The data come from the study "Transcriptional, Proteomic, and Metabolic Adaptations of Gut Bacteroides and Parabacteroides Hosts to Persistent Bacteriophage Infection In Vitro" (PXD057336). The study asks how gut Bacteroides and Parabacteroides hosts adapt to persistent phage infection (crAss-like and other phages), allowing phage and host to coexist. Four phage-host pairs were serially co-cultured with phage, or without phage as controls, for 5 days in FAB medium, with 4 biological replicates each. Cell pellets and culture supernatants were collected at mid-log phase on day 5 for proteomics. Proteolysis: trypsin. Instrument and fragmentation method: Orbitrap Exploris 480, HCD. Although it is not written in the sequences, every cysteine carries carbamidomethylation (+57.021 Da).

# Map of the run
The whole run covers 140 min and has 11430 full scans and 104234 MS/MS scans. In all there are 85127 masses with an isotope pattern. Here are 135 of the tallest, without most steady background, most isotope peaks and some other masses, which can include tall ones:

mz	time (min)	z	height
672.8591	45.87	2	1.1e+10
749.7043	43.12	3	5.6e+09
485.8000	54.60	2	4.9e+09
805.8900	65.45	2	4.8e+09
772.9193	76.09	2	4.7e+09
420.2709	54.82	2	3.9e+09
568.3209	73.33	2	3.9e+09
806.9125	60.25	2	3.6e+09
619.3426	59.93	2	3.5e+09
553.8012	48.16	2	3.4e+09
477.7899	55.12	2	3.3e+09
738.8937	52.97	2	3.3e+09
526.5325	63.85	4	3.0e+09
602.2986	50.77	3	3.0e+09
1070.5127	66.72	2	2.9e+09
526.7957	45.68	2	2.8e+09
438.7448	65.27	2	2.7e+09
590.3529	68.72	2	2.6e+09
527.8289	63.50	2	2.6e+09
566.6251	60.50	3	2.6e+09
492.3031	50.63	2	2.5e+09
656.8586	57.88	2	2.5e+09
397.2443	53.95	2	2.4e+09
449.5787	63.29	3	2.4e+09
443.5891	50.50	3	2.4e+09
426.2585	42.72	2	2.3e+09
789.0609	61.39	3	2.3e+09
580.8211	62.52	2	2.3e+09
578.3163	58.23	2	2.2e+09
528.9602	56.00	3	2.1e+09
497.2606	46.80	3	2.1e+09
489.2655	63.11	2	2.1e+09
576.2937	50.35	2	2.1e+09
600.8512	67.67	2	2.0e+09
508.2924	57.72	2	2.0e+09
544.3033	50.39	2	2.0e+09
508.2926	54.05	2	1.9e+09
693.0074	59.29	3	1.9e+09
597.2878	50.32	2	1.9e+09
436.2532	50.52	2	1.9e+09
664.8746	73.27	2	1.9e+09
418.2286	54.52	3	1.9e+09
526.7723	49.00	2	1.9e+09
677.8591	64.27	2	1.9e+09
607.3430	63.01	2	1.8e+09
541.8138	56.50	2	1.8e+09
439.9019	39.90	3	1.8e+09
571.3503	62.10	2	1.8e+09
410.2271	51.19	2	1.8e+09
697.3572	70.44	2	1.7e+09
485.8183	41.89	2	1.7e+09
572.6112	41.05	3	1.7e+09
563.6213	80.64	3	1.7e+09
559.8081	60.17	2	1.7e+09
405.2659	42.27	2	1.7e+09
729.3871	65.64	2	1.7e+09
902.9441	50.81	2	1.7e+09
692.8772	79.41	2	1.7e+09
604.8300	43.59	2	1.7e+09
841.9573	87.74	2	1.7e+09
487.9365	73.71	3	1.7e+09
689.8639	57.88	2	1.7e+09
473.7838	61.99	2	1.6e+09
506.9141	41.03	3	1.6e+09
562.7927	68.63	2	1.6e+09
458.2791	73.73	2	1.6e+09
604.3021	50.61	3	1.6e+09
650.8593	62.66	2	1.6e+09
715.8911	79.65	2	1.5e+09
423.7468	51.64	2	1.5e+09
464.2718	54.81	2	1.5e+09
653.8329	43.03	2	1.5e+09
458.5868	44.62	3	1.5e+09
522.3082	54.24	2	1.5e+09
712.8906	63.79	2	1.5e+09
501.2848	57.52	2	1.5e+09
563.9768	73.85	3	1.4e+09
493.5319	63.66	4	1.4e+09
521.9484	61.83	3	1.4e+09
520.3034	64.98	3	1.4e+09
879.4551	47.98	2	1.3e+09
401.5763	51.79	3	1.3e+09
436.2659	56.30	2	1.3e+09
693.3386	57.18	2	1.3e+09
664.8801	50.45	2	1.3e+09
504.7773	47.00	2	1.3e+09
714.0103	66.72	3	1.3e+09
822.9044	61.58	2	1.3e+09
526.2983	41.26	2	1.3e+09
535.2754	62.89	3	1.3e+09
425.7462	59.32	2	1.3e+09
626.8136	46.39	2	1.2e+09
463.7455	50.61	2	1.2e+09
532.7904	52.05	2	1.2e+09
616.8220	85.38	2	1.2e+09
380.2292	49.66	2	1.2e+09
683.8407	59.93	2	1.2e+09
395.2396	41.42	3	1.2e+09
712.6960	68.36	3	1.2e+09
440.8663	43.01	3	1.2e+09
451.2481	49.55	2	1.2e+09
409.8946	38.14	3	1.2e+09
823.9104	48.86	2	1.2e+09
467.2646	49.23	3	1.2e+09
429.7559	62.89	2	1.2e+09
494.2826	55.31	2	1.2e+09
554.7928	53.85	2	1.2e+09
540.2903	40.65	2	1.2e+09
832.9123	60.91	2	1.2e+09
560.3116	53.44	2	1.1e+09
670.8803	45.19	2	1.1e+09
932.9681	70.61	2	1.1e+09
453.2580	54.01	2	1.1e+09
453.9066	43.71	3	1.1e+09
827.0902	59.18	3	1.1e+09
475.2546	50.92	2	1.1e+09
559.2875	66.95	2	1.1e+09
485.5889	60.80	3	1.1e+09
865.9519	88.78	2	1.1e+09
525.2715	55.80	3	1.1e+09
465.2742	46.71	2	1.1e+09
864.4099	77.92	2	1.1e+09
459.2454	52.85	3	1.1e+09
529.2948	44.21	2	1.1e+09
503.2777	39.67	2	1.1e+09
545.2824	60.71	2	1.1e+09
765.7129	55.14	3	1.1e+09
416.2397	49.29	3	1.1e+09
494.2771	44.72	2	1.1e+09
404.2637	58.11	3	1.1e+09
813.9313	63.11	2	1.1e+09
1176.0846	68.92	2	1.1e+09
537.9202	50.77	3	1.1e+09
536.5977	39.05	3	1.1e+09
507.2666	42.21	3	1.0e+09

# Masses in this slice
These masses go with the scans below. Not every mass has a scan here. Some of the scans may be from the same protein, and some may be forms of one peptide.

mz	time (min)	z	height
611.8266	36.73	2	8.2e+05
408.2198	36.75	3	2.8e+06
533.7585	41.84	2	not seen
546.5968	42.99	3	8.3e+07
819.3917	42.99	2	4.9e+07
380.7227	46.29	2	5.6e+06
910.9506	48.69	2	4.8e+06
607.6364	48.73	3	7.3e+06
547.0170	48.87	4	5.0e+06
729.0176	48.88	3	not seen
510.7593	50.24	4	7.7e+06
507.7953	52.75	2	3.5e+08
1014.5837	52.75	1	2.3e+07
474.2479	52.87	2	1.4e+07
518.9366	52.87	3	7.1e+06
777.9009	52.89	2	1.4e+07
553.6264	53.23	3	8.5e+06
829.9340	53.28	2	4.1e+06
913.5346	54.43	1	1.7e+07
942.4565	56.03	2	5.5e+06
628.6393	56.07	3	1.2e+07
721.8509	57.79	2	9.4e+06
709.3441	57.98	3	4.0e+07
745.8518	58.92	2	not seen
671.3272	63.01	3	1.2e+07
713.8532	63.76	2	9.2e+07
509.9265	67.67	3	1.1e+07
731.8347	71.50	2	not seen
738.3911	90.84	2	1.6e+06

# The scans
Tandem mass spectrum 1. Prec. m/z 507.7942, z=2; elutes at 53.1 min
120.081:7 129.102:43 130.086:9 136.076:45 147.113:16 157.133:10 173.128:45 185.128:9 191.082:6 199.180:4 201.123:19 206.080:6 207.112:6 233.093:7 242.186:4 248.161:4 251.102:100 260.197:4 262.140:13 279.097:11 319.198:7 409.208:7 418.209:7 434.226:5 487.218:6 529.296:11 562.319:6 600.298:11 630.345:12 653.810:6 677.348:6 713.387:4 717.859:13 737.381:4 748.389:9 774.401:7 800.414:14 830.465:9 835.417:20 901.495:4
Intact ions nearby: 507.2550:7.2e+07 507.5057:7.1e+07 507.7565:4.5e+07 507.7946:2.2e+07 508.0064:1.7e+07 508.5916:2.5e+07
Fragment matches: y1 147.113 | y2 260.197 | y5 529.296 | y6 630.345 | y8 830.465 | y9 901.495 | b2 185.128 | y1-H2O 129.102 | y1-NH3 130.086 | y2-H2O 242.186 | b8-H2O 737.381 | a2 157.133
Ranking:
  LATVTPGDLK, probability 0.99
Source protein: TonB-dependent receptor (DWZ32_19695, A0AB37M7V3, Bacteroides intestinalis)
Likely interfering peptide: DYSIIKENDLSADKDATK, charge 4, m/z 507.25; its peaks: y2 248.161 | b2 279.097 | y3 319.198 | y4 434.226 | y5 562.319 | y6 677.348 | y8 835.417

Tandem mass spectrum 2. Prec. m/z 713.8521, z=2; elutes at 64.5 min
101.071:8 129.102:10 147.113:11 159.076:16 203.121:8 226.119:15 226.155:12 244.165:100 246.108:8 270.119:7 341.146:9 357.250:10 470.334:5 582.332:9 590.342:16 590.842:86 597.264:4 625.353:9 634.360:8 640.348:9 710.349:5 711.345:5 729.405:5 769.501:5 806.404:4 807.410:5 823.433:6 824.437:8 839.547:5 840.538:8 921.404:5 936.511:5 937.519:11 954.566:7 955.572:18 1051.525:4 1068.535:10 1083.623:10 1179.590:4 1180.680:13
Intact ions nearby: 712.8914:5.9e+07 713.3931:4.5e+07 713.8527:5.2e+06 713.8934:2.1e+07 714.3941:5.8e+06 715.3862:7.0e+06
Fragment matches: y2 270.119 | y6 640.348 | y10 1068.535 | y10-NH3 1051.525 | a2 203.121 | Q immonium 101.071
Ranking:
  VMQGEEIGTLVHN, probability 0.90
Source protein: Uridylate kinase (pyrH, A0AB37MBM4, Bacteroides intestinalis)
Likely interfering peptide: TGSPQDANAILIPK, charge 2, m/z 712.89; its peaks: y1 147.113 | b2 159.076 | y2 244.165 | b3 246.108 | y3 357.250 | y4 470.334 | y9 954.566

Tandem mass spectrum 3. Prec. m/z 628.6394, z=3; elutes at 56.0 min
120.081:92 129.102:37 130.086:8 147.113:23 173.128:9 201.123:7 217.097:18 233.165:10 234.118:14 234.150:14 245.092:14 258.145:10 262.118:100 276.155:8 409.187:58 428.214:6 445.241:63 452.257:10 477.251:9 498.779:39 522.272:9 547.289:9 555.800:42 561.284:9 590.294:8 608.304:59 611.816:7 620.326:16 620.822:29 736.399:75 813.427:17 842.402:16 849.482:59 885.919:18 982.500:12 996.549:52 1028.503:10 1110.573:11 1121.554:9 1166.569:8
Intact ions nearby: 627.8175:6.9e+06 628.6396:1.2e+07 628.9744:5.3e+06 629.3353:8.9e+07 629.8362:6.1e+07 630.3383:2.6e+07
Fragment matches: y1 147.113 | y2 276.155 | y5 561.284 | y10 1166.569 | y15^2 842.402 | y16^2 885.919 | b2 201.123 | b3 258.145 | y1-H2O 129.102 | y1-NH3 130.086 | a2 173.128
Ranking:
  LSGESLMGEKQYGIDEK, probability 0.90
Source protein: Uridylate kinase (pyrH, A0AB37MBM4, Bacteroides intestinalis)
Likely interfering peptide: FNFIKYPNSK, charge 2, m/z 629.33; its peaks: b2 262.118 | b3 409.187 | y4 445.241 | b4 522.272 | y5 608.304 | y6 736.399 | b6 813.427 | y7 849.482 | y8 996.549

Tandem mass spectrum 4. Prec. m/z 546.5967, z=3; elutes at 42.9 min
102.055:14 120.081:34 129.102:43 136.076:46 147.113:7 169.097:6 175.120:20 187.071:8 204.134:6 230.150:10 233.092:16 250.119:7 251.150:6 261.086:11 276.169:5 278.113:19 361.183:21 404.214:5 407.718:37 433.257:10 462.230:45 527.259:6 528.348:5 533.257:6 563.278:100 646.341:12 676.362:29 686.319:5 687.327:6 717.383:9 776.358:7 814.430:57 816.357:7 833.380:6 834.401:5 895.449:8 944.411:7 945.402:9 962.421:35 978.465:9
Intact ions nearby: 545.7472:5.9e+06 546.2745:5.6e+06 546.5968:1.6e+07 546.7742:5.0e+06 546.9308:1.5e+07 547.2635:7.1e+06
Fragment matches: y1 175.120 | y3 361.183 | y4 462.230 | y5 563.278 | y6 676.362 | b2 276.169 | b7 776.358 | b8 833.380 | b9 962.421 | b8-NH3 816.357 | b9-H2O 944.411 | b9-NH3 945.402 | GE internal 187.071 | E immonium 102.055 | F immonium 120.081
Ranking:
  FKDVNGDGEITTADR, probability 0.98
Source protein: TonB-dependent receptor (DWZ32_19695, A0AB37M7V3, Bacteroides intestinalis)
Likely interfering peptide: YNPALEAEGK, charge 2, m/z 546.27; its peaks: y1 147.113 | y2 204.134 | b2 278.113 | y4 404.214 | y5 533.257 | y6 646.341 | y8 814.430

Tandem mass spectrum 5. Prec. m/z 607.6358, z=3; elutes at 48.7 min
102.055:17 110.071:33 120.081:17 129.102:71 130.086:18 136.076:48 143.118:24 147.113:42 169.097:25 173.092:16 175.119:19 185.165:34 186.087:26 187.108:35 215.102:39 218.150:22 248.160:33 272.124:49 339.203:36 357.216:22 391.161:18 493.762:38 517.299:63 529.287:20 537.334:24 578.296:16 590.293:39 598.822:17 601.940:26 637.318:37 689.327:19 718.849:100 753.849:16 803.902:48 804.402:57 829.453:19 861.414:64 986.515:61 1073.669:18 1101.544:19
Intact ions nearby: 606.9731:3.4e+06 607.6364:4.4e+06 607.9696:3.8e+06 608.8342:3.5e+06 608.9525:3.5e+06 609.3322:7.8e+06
Fragment matches: y1 147.113 | y2 248.160 | y5 517.299 | y9 986.515 | y9^2 493.762 | y10 1101.544 | y12^2 637.318 | y13^2 718.849 | y15^2 803.902 | y16^2 861.414 | b2 215.102 | b3 272.124 | y1-H2O 129.102 | y1-NH3 130.086 | a2 187.108 | TA internal 173.092 | E immonium 102.055 | Y immonium 136.076 | y15^2 13C 804.402
Ranking:
  VDGIYTADPEKDPTATK, probability 0.99
Source protein: Uridylate kinase (pyrH, A0AB37MBM4, Bacteroides intestinalis)

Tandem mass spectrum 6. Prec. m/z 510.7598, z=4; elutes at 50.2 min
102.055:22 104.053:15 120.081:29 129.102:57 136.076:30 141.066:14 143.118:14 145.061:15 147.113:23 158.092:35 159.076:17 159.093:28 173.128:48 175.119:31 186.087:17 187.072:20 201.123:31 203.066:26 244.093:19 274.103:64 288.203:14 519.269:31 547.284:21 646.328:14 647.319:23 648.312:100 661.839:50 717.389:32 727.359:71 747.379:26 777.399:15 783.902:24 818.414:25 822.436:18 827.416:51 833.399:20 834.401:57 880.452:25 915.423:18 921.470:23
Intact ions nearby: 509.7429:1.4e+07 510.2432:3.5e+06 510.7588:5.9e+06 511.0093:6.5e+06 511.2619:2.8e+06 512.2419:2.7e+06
Fragment matches: y1 175.119 | y4 547.284 | y6 717.389 | y7 880.452 | y11^2 661.839 | y12^2 727.359 | y13^2 783.902 | y14^2 827.416 | b2 201.123 | y1-NH3 158.092 | y14-H2O^2 818.414 | a2 173.128 | SG internal 145.061 | GE-CO internal 159.076 | GE internal 187.072 | E immonium 102.055 | M immonium 104.053 | Y immonium 136.076
Ranking:
  LSGESLMGEKQYGIDEKR, probability 0.99
Source protein: Uridylate kinase (pyrH, A0AB37MBM4, Bacteroides intestinalis)
Likely interfering peptide: SDAVEASWR, charge 2, m/z 510.74; its peaks: b2 203.066 | b3 274.103 | y4 519.269 | y5 648.312 | y6 747.379

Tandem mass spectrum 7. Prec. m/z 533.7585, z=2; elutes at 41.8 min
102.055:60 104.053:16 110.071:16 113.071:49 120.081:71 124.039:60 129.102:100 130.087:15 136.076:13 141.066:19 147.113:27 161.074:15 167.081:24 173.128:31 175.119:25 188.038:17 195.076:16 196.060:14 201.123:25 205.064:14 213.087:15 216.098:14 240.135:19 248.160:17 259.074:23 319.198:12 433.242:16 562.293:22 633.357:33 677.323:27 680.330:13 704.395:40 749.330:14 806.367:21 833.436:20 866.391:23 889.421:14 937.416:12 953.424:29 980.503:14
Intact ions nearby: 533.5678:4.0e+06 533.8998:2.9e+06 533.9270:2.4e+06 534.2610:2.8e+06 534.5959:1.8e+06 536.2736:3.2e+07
Fragment matches: y1 147.113 | y6 680.330 | y8 866.391 | y9 953.424 | b2 201.123 | y1-H2O 129.102 | y1-NH3 130.087 | y9-CH4SO 889.421 | b3-H2O 240.135 | a2 173.128 | E immonium 102.055 | M immonium 104.053
Ranking:
  LSGESLM(ox)GEK, probability 0.90
Source protein: Uridylate kinase (pyrH, A0AB37MBM4, Bacteroides intestinalis)
Likely interfering peptide: EM(ox)TNKFEAVTNATK, charge 3, m/z 533.93; its peaks: y2 248.160 | y3 319.198 | y4 433.242 | y6 633.357 | y7 704.395 | y8 833.436 | y9 980.503

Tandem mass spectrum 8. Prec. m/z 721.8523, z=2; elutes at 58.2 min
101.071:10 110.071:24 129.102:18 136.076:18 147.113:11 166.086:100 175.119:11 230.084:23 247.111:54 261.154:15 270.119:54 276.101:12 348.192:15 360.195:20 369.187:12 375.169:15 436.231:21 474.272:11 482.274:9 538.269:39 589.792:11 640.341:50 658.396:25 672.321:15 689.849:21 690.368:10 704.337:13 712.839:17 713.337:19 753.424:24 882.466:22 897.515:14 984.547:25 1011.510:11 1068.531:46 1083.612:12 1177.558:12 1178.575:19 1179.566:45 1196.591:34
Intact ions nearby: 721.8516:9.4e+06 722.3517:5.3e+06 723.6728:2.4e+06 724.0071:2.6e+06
Against scan 2, the neutral mass is about 16.00 Da heavier. Shared peaks include scan 2's y2, y6 and y10.
Fragment matches: y2 270.119 | y3 369.187 | y4 482.274 | y6 640.341 | y7 753.424 | y8 882.466 | y9 1011.510 | y10 1068.531 | y11 1196.591 | y12^2 672.321 | b2 247.111 | b3 375.169 | y11-H2O 1178.575 | y11-NH3 1179.566 | y11-H2O^2 589.792 | p-CH4SO^2 689.849 | p-H2O^2 712.839 | p-NH3^2 713.337 | M(ox)Q internal 276.101 | Q immonium 101.071 | H immonium 110.071
Ranking:
  VM(ox)QGEEIGTLVHN, probability 0.99
Source protein: Uridylate kinase (pyrH, A0AB37MBM4, Bacteroides intestinalis)

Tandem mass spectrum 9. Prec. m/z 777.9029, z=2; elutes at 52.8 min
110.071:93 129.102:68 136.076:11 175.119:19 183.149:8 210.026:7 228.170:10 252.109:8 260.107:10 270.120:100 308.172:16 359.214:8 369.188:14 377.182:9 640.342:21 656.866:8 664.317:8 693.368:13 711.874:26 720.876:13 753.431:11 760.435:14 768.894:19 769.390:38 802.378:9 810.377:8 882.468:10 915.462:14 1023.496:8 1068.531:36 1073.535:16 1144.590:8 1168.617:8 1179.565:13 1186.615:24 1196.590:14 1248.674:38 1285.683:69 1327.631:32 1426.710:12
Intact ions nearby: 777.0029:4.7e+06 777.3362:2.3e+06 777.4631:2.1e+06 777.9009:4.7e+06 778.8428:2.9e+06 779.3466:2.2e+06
Relative to scan 2, this peptide measures about 128.10 Da heavier. Shared peaks include that scan's y2, y6 and y10.
Fragment matches: y2 270.120 | y3 369.188 | y6 640.342 | y7 753.431 | y8 882.468 | y10 1068.531 | y11 1196.590 | y12 1327.631 | y12^2 664.317 | y13 1426.710 | b2 228.170 | b3 359.214 | b7 802.378 | b8 915.462 | b10 1073.535 | b11 1186.615 | b12 1285.683 | b13^2 711.874 | y2-H2O 252.109 | y11-NH3 1179.565 | p-H2O^2 768.894 | p-NH3^2 769.390 | MQ internal 260.107 | H immonium 110.071
Ranking:
  KVMQGEEIGTLVHN, probability 0.99
Source protein: Uridylate kinase (pyrH, A0AB37MBM4, Bacteroides intestinalis)

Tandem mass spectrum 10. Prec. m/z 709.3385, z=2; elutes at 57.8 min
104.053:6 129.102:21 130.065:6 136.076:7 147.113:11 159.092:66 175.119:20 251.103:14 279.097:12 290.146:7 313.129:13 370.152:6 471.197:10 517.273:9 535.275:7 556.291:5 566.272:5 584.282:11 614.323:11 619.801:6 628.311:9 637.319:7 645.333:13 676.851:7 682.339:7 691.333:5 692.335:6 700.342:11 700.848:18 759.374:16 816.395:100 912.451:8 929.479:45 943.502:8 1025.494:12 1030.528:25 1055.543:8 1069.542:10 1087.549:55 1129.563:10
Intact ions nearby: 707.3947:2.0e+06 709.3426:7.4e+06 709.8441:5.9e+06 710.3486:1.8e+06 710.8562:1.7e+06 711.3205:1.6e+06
Fragment matches: y1 175.119 | y2 290.146 | y4 517.273 | y5 645.333 | y6 759.374 | y7 816.395 | y8 929.479 | y9 1030.528 | y10 1087.549 | y11^2 637.319 | y5-NH3 628.311 | y8-NH3 912.451 | y10-H2O 1069.542 | y10-H2O^2 535.275 | b3-H2O 313.129 | b4-H2O 370.152 | b5-H2O 471.197 | b6-H2O 584.282 | p-H2O^2 700.342 | W immonium 159.092 | p-H2O^2 13C 700.848
Ranking:
  GSWGTLGNQNLDR, probability 0.90
Source protein: TonB-dependent receptor (DWZ32_19695, A0AB37M7V3, Bacteroides intestinalis)

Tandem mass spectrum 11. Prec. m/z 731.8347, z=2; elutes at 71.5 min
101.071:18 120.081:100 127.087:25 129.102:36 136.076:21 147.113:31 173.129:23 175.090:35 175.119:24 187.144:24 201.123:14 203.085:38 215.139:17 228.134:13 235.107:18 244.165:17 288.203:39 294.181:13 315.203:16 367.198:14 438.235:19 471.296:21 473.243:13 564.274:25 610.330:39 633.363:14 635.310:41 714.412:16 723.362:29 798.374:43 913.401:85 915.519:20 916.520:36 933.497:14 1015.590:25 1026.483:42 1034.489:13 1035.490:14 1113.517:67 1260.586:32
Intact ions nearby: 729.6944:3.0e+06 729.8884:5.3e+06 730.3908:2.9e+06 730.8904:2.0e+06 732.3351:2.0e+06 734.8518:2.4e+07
Fragment matches: y1 175.119 | y5 564.274 | y6 635.310 | y7 798.374 | y8 913.401 | y9 1026.483 | y10 1113.517 | y11 1260.586 | b2 203.085 | a2 175.090 | SL-CO internal 173.129 | SL internal 201.123 | FS internal 235.107 | F immonium 120.081 | Y immonium 136.076
Ranking:
  AMFSLDYASNSTR, probability 0.99
Source protein: TonB-dependent receptor (DWZ32_19695, A0AB37M7V3, Bacteroides intestinalis)

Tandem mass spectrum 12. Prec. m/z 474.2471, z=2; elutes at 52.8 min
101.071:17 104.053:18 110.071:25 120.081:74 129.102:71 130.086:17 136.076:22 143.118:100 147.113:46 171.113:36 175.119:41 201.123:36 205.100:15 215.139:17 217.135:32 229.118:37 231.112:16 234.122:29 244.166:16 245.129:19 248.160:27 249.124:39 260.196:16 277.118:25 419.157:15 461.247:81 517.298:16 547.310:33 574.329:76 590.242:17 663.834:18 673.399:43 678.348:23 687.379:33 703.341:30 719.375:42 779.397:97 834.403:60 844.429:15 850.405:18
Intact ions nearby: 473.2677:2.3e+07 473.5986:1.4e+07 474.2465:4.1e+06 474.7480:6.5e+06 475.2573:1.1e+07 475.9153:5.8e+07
Fragment matches: y1 147.113 | y2 260.196 | y5 517.298 | y7 719.375 | y8 834.403 | b2 229.118 | y1-H2O 129.102 | y1-NH3 130.086 | a2 201.123 | M immonium 104.053
Ranking:
  IDAMADAIK, probability 0.99
Source protein: Bifunctional oligoribonuclease/PAP phosphatase NrnA (DWX27_15410, A0A3E4KZF6, Bacteroides intestinalis)

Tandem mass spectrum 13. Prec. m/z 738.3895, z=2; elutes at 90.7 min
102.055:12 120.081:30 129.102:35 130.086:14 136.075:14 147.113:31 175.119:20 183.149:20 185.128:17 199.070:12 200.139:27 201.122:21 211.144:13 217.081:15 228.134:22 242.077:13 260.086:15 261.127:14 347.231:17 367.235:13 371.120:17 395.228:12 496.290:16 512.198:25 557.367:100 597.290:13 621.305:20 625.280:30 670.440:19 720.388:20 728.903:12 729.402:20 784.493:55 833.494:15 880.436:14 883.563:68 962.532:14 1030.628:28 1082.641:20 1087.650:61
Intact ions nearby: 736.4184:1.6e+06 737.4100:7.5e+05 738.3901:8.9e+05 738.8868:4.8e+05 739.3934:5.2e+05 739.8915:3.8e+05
Fragment matches: y1 147.113 | y3 347.231 | y5 557.367 | y6 670.440 | y7 784.493 | y8 883.563 | y9 1030.628 | y10 1087.650 | b3 260.086 | y1-H2O 129.102 | y1-NH3 130.086 | b3-H2O 242.077 | b4-H2O 371.120 | IP-CO internal 183.149 | SE-H2O internal 199.070 | NI-CO internal 200.139 | LS internal 201.122 | IP internal 211.144 | SE internal 217.081 | NI internal 228.134 | E immonium 102.055 | F immonium 120.081
Ranking:
  GDSEGFVNIPLSIK, probability 0.99
Source protein: Bifunctional oligoribonuclease/PAP phosphatase NrnA (DWX27_15410, A0A3E4KZF6, Bacteroides intestinalis)

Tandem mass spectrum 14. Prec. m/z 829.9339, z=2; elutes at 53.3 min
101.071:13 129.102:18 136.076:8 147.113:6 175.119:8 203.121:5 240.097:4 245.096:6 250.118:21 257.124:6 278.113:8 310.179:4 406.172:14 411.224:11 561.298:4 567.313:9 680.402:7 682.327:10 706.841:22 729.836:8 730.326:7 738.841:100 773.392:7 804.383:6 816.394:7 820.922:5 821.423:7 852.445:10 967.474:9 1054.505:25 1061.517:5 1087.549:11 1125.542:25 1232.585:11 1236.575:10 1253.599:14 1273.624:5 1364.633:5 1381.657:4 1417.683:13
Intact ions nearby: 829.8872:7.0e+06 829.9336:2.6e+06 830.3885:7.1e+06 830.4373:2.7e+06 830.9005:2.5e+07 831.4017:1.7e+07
Compared with scan 10, this peptide measures about 241.19 Da heavier. Recurring here: scan 10's y1, y7 and y10.
Fragment matches: y1 175.119 | y7 816.394 | y10 1087.549 | y11 1273.624 | y13 1417.683 | y14^2 773.392 | p-H2O^2 820.922 | p-NH3^2 821.423 | Q immonium 101.071
Ranking:
  LKGSWGTLGNQNLDR, probability 0.90
Source protein: TonB-dependent receptor (DWZ32_19695, A0AB37M7V3, Bacteroides intestinalis)
Likely interfering peptide: NYQQASDGDLGVTYK, charge 2, m/z 829.89; its peaks: y1 147.113 | b2 278.113 | y2 310.179 | b3 406.172 | y3 411.224 | y5 567.313 | y6 680.402 | y8 852.445 | y9 967.474 | y10 1054.505 | y11 1125.542 | y12 1253.599 | y13 1381.657

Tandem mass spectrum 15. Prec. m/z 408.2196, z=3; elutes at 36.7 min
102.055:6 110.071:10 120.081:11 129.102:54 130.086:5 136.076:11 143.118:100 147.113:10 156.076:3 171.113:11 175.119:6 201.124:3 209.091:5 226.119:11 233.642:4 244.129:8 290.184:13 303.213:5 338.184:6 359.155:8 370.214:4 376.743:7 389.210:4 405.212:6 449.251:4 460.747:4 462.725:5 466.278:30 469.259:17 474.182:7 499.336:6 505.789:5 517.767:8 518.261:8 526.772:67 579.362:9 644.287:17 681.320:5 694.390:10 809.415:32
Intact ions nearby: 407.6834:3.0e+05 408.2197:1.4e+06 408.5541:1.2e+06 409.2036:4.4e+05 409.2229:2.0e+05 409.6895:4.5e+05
Fragment matches: y1 147.113 | y2 303.213 | y3 466.278 | y3^2 233.642 | y4 579.362 | y4^2 290.184 | y5 694.390 | y6 809.415 | y6^2 405.212 | y7^2 469.259 | y8^2 526.772 | y9^3 389.210 | b2 171.113 | b6 644.287 | y1-H2O 129.102 | y1-NH3 130.086 | y3-NH3 449.251 | y7-NH3^2 460.747 | y8-H2O^2 517.767 | y8-NH3^2 518.261 | a2 143.118 | DK internal 244.129 | DKD internal 359.155 | DKDD internal 474.182 | Y immonium 136.076
Ranking:
  GIDKDDIYRK, probability 0.99
Source protein: Bifunctional oligoribonuclease/PAP phosphatase NrnA (DWX27_15410, A0A3E4KZF6, Bacteroides intestinalis)

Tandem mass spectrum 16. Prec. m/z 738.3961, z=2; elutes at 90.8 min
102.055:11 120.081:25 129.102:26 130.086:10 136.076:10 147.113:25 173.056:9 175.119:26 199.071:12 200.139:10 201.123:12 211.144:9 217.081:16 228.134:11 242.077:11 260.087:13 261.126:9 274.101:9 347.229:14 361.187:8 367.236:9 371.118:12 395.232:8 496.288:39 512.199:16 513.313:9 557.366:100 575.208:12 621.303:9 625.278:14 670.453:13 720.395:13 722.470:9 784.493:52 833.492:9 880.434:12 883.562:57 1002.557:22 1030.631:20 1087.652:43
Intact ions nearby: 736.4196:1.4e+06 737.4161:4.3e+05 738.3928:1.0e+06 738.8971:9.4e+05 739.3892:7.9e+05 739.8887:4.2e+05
The same precursor as scan 13 and at about the same time. The peaks in common include that scan's y1, y3, y5, y6, y7, y8, y9 and y10.
Fragment matches: y1 147.113 | y3 347.229 | y5 557.366 | y6 670.453 | y7 784.493 | y8 883.562 | y9 1030.631 | y10 1087.652 | b2 173.056 | b3 260.087 | y1-H2O 129.102 | y1-NH3 130.086 | b3-H2O 242.077 | b4-H2O 371.118 | b6-H2O 575.208 | SE-H2O internal 199.071 | NI-CO internal 200.139 | LS internal 201.123 | IP internal 211.144 | SE internal 217.081 | NI internal 228.134 | SEG internal 274.101 | FVN internal 361.187 | E immonium 102.055 | F immonium 120.081
Ranking:
  GDSEGFVNIPLSIK, probability 0.90
Source protein: Bifunctional oligoribonuclease/PAP phosphatase NrnA (DWX27_15410, A0A3E4KZF6, Bacteroides intestinalis)

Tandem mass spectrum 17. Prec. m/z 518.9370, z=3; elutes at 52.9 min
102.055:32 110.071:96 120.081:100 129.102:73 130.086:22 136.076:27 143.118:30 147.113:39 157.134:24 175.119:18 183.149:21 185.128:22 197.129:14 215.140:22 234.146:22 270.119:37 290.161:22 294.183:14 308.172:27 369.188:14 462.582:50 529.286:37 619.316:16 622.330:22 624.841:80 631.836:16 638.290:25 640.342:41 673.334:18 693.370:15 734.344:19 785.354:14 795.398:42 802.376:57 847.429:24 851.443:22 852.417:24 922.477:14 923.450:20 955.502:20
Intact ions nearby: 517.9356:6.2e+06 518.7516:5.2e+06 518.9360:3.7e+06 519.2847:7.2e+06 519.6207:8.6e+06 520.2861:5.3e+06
Same neutral mass as scan 9, at another charge and at about the same time. The peaks in common include that scan's b7, y2, y3 and y6.
Fragment matches: y2 270.119 | y3 369.188 | y6 640.342 | b6 673.334 | b7 802.376 | y6-H2O 622.330 | b7-NH3 785.354 | E immonium 102.055 | H immonium 110.071
Ranking:
  KVMQGEEIGTLVHN, probability 0.90
Source protein: Uridylate kinase (pyrH, A0AB37MBM4, Bacteroides intestinalis)
Likely interfering peptide: ASGHVDAFNDPLIDNRDSK, charge 4, m/z 518.50; its peaks: y1 147.113 | y2 234.146 | y5 619.316 | b7 638.290 | y6 734.344 | y7 847.429

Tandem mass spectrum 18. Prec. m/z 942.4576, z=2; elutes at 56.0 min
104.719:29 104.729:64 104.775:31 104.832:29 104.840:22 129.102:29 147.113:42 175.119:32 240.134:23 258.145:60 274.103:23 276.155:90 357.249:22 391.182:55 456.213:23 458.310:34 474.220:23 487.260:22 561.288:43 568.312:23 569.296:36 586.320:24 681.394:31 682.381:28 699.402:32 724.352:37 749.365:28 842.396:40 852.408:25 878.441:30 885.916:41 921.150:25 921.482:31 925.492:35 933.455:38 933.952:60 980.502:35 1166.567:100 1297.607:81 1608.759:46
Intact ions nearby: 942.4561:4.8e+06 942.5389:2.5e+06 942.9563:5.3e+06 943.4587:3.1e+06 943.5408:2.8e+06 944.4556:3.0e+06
The same neutral mass as scan 3, in a different charge state and at about the same time. The peaks in common include that scan's b3, y1, y2, y5, y10, y15^2 and y16^2.
Fragment matches: y1 147.113 | y2 276.155 | y3 391.182 | y5 561.288 | y6 724.352 | y7 852.408 | y8 980.502 | y10 1166.567 | y11 1297.607 | y13^2 749.365 | y15^2 842.396 | y16^2 885.916 | b3 258.145 | b5 474.220 | b15 1608.759 | y1-H2O 129.102 | b3-H2O 240.134 | b5-H2O 456.213 | b6-H2O 569.296 | p-H2O^2 933.455 | SGE internal 274.103 | p-H2O^2 13C 933.952
Ranking:
  LSGESLMGEKQYGIDEK, probability 0.99
Source protein: Uridylate kinase (pyrH, A0AB37MBM4, Bacteroides intestinalis)

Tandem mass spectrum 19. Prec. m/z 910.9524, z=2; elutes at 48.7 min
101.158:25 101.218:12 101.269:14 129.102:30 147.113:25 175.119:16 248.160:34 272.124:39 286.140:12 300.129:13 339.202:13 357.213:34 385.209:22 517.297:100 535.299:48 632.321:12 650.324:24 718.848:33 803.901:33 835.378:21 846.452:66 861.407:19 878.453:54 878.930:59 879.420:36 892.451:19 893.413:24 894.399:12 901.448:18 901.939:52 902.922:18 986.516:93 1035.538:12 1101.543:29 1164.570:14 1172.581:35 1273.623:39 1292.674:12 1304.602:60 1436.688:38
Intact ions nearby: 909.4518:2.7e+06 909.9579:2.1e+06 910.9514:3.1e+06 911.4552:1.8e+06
Same neutral mass as scan 5, at another charge and at about the same time. Shared peaks include scan 5's y1, y2, y5, y9, y10, y13^2, y15^2 and y16^2.
Fragment matches: y1 147.113 | y2 248.160 | y5 517.297 | y6 632.321 | y9 986.516 | y10 1101.543 | y11 1172.581 | y12 1273.623 | y13 1436.688 | y13^2 718.848 | y15^2 803.901 | y16^2 861.407 | b3 272.124 | b4 385.209 | b8 835.378 | b12 1304.602 | y1-H2O 129.102 | a4 357.213 | p-H2O^2 901.939 | DGI internal 286.140
Ranking:
  VDGIYTADPEKDPTATK, probability 0.99
Source protein: Uridylate kinase (pyrH, A0AB37MBM4, Bacteroides intestinalis)

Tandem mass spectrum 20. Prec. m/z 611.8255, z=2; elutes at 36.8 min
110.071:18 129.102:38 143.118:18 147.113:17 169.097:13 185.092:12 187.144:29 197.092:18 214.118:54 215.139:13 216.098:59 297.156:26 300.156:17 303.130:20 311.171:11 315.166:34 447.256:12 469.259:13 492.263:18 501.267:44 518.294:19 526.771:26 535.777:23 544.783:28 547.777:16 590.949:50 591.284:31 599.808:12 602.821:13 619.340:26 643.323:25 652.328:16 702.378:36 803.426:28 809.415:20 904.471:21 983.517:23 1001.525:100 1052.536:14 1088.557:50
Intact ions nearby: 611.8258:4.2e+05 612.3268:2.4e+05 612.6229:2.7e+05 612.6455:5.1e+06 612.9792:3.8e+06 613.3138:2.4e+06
The same neutral mass as scan 15, in a different charge state and at about the same time. Recurring here: scan 15's y1, y6, y7^2 and y8^2.
Fragment matches: y1 147.113 | y6 809.415 | y7^2 469.259 | y8 1052.536 | y8^2 526.771 | y1-H2O 129.102 | a2 143.118 | p-H2O^2 602.821
Ranking:
  GIDKDDIYRK, probability 0.90
Source protein: Bifunctional oligoribonuclease/PAP phosphatase NrnA (DWX27_15410, A0A3E4KZF6, Bacteroides intestinalis)

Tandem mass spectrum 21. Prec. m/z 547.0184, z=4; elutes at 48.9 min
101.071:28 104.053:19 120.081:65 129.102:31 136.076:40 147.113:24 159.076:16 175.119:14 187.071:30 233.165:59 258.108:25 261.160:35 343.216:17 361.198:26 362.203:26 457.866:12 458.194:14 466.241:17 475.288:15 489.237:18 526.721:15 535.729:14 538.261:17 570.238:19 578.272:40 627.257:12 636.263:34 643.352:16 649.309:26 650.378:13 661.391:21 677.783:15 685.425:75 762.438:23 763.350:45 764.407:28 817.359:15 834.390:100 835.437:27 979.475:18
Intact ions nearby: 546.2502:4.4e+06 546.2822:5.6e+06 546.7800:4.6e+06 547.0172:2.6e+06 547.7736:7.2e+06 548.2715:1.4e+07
Fragment matches: y1 147.113 | y3 362.203 | y4 475.288 | y6 685.425 | y6^2 343.216 | b9^2 535.729 | b11^2 636.263 | b12^3 458.194 | y1-H2O 129.102 | b9-H2O^2 526.721 | b10-H2O^2 570.238 | b11-H2O^2 627.257 | b12-H2O^2 677.783 | Q immonium 101.071 | M immonium 104.053
Ranking:
  MDRWHGEGTSNTQPLLNTK, probability 0.90
Source protein: TonB-dependent receptor (DWZ32_19695, A0AB37M7V3, Bacteroides intestinalis)
Likely interfering peptide: DAAANAIYGAR, charge 2, m/z 546.77; its peaks: y1 175.119 | b2 187.071 | b3 258.108 | y4 466.241 | y7 764.407 | y8 835.437

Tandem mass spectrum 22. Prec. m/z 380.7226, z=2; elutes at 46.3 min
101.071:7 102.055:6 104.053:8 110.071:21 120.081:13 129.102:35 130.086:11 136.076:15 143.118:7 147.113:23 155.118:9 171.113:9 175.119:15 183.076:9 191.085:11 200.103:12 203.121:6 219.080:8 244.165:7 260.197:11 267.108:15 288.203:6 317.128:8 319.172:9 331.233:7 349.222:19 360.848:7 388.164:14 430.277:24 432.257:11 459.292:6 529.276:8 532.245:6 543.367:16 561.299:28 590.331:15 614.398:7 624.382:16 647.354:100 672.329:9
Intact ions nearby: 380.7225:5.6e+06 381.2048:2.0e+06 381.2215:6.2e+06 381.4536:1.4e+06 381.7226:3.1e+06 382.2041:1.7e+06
Fragment matches: y1 147.113 | y2 260.197 | y3 331.233 | y4 459.292 | y5 590.331 | y6 647.354 | b2 171.113 | y1-H2O 129.102 | y1-NH3 130.086 | a2 143.118 | GMQ internal 317.128 | GMQA internal 388.164 | Q immonium 101.071 | M immonium 104.053
Ranking:
  IGMQALK, probability 0.98
Source protein: TonB-dependent receptor (DWZ32_19695, A0AB37M7V3, Bacteroides intestinalis)

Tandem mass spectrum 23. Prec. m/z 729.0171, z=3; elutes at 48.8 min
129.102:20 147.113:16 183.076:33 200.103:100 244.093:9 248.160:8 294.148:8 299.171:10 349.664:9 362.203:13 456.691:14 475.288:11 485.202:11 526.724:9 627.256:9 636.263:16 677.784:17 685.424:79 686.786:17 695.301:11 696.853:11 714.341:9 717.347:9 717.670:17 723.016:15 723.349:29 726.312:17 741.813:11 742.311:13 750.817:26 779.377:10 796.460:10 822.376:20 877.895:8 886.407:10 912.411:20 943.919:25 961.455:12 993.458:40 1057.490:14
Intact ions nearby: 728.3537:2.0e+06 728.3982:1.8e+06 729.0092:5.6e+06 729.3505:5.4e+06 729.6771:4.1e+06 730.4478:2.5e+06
The same neutral mass as scan 21, in a different charge state and at about the same time. Recurring here: that scan's b11^2, y1, y3, y4 and y6.
Fragment matches: y1 147.113 | y2 248.160 | y3 362.203 | y4 475.288 | y6 685.424 | b5 726.312 | b7^2 456.691 | b8^2 485.202 | b11^2 636.263 | b12^2 686.786 | b13^2 750.817 | y1-H2O 129.102 | y7-NH3 796.460 | b9-H2O^2 526.724 | b11-H2O^2 627.256 | b12-H2O^2 677.784 | b13-H2O^2 741.813 | p-H2O^3 723.016 | p-NH3^3 723.349 | GEG internal 244.093 | b13-H2O^2 13C 742.311
Ranking:
  MDRWHGEGTSNTQPLLNTK, probability 0.99
Source protein: TonB-dependent receptor (DWZ32_19695, A0AB37M7V3, Bacteroides intestinalis)

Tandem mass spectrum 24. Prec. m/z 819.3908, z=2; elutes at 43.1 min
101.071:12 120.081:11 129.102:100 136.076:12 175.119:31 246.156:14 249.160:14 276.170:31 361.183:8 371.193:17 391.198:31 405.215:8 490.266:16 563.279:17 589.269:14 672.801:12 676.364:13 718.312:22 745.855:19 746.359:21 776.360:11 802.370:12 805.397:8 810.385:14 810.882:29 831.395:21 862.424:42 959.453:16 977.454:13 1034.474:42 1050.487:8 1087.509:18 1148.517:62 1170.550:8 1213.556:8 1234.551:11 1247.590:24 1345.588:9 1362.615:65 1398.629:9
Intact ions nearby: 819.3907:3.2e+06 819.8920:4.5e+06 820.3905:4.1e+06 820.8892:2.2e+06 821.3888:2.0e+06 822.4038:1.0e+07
Same neutral mass as scan 4, in a different charge state and at about the same time. Recurring here: scan 4's b2, b7, y1, y3, y5 and y6.
Fragment matches: y1 175.119 | y3 361.183 | y5 563.279 | y6 676.364 | y8 862.424 | y9 977.454 | y10 1034.474 | y11 1148.517 | y12 1247.590 | y13 1362.615 | y14^2 745.855 | b2 276.170 | b3 391.198 | b4 490.266 | b7 776.360 | y13-NH3 1345.588 | y13-H2O^2 672.801 | p-H2O^2 810.385 | p-NH3^2 810.882 | F immonium 120.081 | y14^2 13C 746.359
Ranking:
  FKDVNGDGEITTADR, probability 0.99
Source protein: TonB-dependent receptor (DWZ32_19695, A0AB37M7V3, Bacteroides intestinalis)

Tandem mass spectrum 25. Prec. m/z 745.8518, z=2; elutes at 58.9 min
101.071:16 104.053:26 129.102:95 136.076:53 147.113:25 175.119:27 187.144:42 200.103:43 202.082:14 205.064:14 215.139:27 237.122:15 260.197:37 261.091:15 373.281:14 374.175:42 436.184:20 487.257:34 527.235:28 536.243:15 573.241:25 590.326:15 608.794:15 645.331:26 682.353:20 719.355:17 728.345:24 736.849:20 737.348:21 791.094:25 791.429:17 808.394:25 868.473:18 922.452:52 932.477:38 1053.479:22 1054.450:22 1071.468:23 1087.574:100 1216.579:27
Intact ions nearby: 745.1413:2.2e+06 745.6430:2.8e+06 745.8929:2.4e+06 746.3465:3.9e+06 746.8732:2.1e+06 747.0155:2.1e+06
Fragment matches: y1 147.113 | y2 260.197 | y8 932.477 | b2 200.103 | y1-H2O 129.102 | y8-CH4SO 868.473 | p-H2O^2 736.849 | p-NH3^2 737.348 | Q immonium 101.071 | M immonium 104.053
Ranking:
  AQMNNPM(ox)VDVDLK, probability 0.90
Source protein: TonB-dependent receptor (DWZ32_19695, A0AB37M7V3, Bacteroides intestinalis)
Likely interfering peptide: QALNREEDDLMNYNVQER, charge 3, m/z 746.35; its peaks: y1 175.119 | y5 645.331 | y6 808.394 | y8 1053.479 | b9 1071.468

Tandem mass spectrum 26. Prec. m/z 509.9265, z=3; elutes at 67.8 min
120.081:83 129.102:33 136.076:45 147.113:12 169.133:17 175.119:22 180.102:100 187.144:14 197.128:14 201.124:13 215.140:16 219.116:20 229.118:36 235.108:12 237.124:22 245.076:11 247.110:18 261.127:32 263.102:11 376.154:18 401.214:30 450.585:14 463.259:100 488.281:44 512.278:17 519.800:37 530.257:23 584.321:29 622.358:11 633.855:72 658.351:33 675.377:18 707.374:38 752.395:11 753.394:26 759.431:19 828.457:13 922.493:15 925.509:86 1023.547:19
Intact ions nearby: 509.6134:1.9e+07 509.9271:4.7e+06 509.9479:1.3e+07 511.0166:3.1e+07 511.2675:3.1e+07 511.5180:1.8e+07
Fragment matches: y1 175.119 | y6 759.431 | y7 922.493 | y8 1023.547 | y8^2 512.278 | b2 263.102 | a2 235.108 | F immonium 120.081 | Y immonium 136.076
Ranking:
  FDEITYDEVLKR, probability 0.90
Source protein: a variant or close relative of Uridylate kinase (pyrH, A0AB37MBM4, Bacteroides intestinalis)
Likely interfering peptide: IM(ox)VELPGIKEPER, charge 3, m/z 509.61; its peaks: b2 261.127 | y3 401.214 | y4 530.257 | y5 658.351 | y7 828.457 | y8 925.509

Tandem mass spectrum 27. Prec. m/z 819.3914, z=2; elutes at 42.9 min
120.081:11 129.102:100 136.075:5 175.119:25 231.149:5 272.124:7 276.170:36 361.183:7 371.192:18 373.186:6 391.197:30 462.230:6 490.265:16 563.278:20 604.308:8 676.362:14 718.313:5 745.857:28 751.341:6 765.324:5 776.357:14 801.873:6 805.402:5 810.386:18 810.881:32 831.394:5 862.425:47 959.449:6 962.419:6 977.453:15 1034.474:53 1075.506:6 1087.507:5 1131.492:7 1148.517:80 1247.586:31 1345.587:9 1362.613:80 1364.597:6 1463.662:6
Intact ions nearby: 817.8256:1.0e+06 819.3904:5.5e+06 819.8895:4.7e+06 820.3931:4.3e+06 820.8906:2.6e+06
Same neutral mass as scan 4, at another charge and at about the same time. Shared peaks include that scan's b2, b7, b9, y1, y3, y4, y5 and y6.
Fragment matches: y1 175.119 | y3 361.183 | y4 462.230 | y5 563.278 | y6 676.362 | y7 805.402 | y8 862.425 | y9 977.453 | y10 1034.474 | y11 1148.517 | y12 1247.586 | y13 1362.613 | y14^2 745.857 | b2 276.170 | b3 391.197 | b4 490.265 | b5 604.308 | b7 776.357 | b9 962.419 | b10 1075.506 | b14 1463.662 | y9-H2O 959.449 | y11-NH3 1131.492 | y13-NH3 1345.587 | b3-H2O 373.186 | p-H2O^2 810.386 | p-NH3^2 810.881 | F immonium 120.081
Ranking:
  FKDVNGDGEITTADR, probability 0.99
Source protein: TonB-dependent receptor (DWZ32_19695, A0AB37M7V3, Bacteroides intestinalis)

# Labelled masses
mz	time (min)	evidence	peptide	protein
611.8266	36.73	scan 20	GIDKDDIYRK	Bifunctional oligoribonuclease/PAP phosphatase NrnA (A0A3E4KZF6)
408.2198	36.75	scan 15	GIDKDDIYRK	Bifunctional oligoribonuclease/PAP phosphatase NrnA (A0A3E4KZF6)
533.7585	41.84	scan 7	LSGESLM(ox)GEK	pyrH
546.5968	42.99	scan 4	FKDVNGDGEITTADR	TonB-dependent receptor (A0AB37M7V3)
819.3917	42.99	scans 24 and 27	FKDVNGDGEITTADR	TonB-dependent receptor (A0AB37M7V3)
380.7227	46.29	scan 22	IGMQALK	TonB-dependent receptor (A0AB37M7V3)
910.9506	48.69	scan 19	VDGIYTADPEKDPTATK	pyrH
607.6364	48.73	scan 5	VDGIYTADPEKDPTATK	pyrH
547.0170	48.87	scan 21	MDRWHGEGTSNTQPLLNTK	TonB-dependent receptor (A0AB37M7V3)
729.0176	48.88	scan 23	MDRWHGEGTSNTQPLLNTK	TonB-dependent receptor (A0AB37M7V3)
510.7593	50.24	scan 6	LSGESLMGEKQYGIDEKR	pyrH
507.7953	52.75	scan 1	LATVTPGDLK	TonB-dependent receptor (A0AB37M7V3)
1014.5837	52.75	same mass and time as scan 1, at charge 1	LATVTPGDLK	TonB-dependent receptor (A0AB37M7V3)
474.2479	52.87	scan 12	IDAMADAIK	Bifunctional oligoribonuclease/PAP phosphatase NrnA (A0A3E4KZF6)
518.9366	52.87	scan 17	KVMQGEEIGTLVHN	pyrH
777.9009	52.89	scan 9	KVMQGEEIGTLVHN	pyrH
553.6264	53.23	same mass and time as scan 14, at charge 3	LKGSWGTLGNQNLDR	TonB-dependent receptor (A0AB37M7V3)
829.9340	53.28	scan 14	LKGSWGTLGNQNLDR	TonB-dependent receptor (A0AB37M7V3)
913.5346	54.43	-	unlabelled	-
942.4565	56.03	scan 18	LSGESLMGEKQYGIDEK	pyrH
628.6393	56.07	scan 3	LSGESLMGEKQYGIDEK	pyrH
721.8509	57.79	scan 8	VM(ox)QGEEIGTLVHN	pyrH
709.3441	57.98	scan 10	GSWGTLGNQNLDR	TonB-dependent receptor (A0AB37M7V3)
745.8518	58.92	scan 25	AQMNNPM(ox)VDVDLK	TonB-dependent receptor (A0AB37M7V3)
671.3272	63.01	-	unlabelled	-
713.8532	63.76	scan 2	VMQGEEIGTLVHN	pyrH
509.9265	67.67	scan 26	FDEITYDEVLKR	a variant or close relative of pyrH
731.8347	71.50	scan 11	AMFSLDYASNSTR	TonB-dependent receptor (A0AB37M7V3)
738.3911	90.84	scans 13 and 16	GDSEGFVNIPLSIK	Bifunctional oligoribonuclease/PAP phosphatase NrnA (A0A3E4KZF6)

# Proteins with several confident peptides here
- Scans 1, 4, 10, 11, 14, 21, 22, 23, 24, 25 and 27: 8 peptides of TonB-dependent receptor (DWZ32_19695, A0AB37M7V3, Bacteroides intestinalis). These scans cover residues 404-416, 445-457, 632-646, 822-846, 902-920 and 957-963 of its 1012 residues.
- Scans 2, 3, 5, 6, 7, 8, 9, 17, 18, 19 and 26: 7 peptides of Uridylate kinase (pyrH, A0AB37MBM4, Bacteroides intestinalis) or of its close relatives.
- Scans 12, 13, 15, 16 and 20: 3 peptides of Bifunctional oligoribonuclease/PAP phosphatase NrnA (DWX27_15410, A0A3E4KZF6, Bacteroides intestinalis). These scans cover residues 106-114, 201-210 and 256-269 of its 345 residues.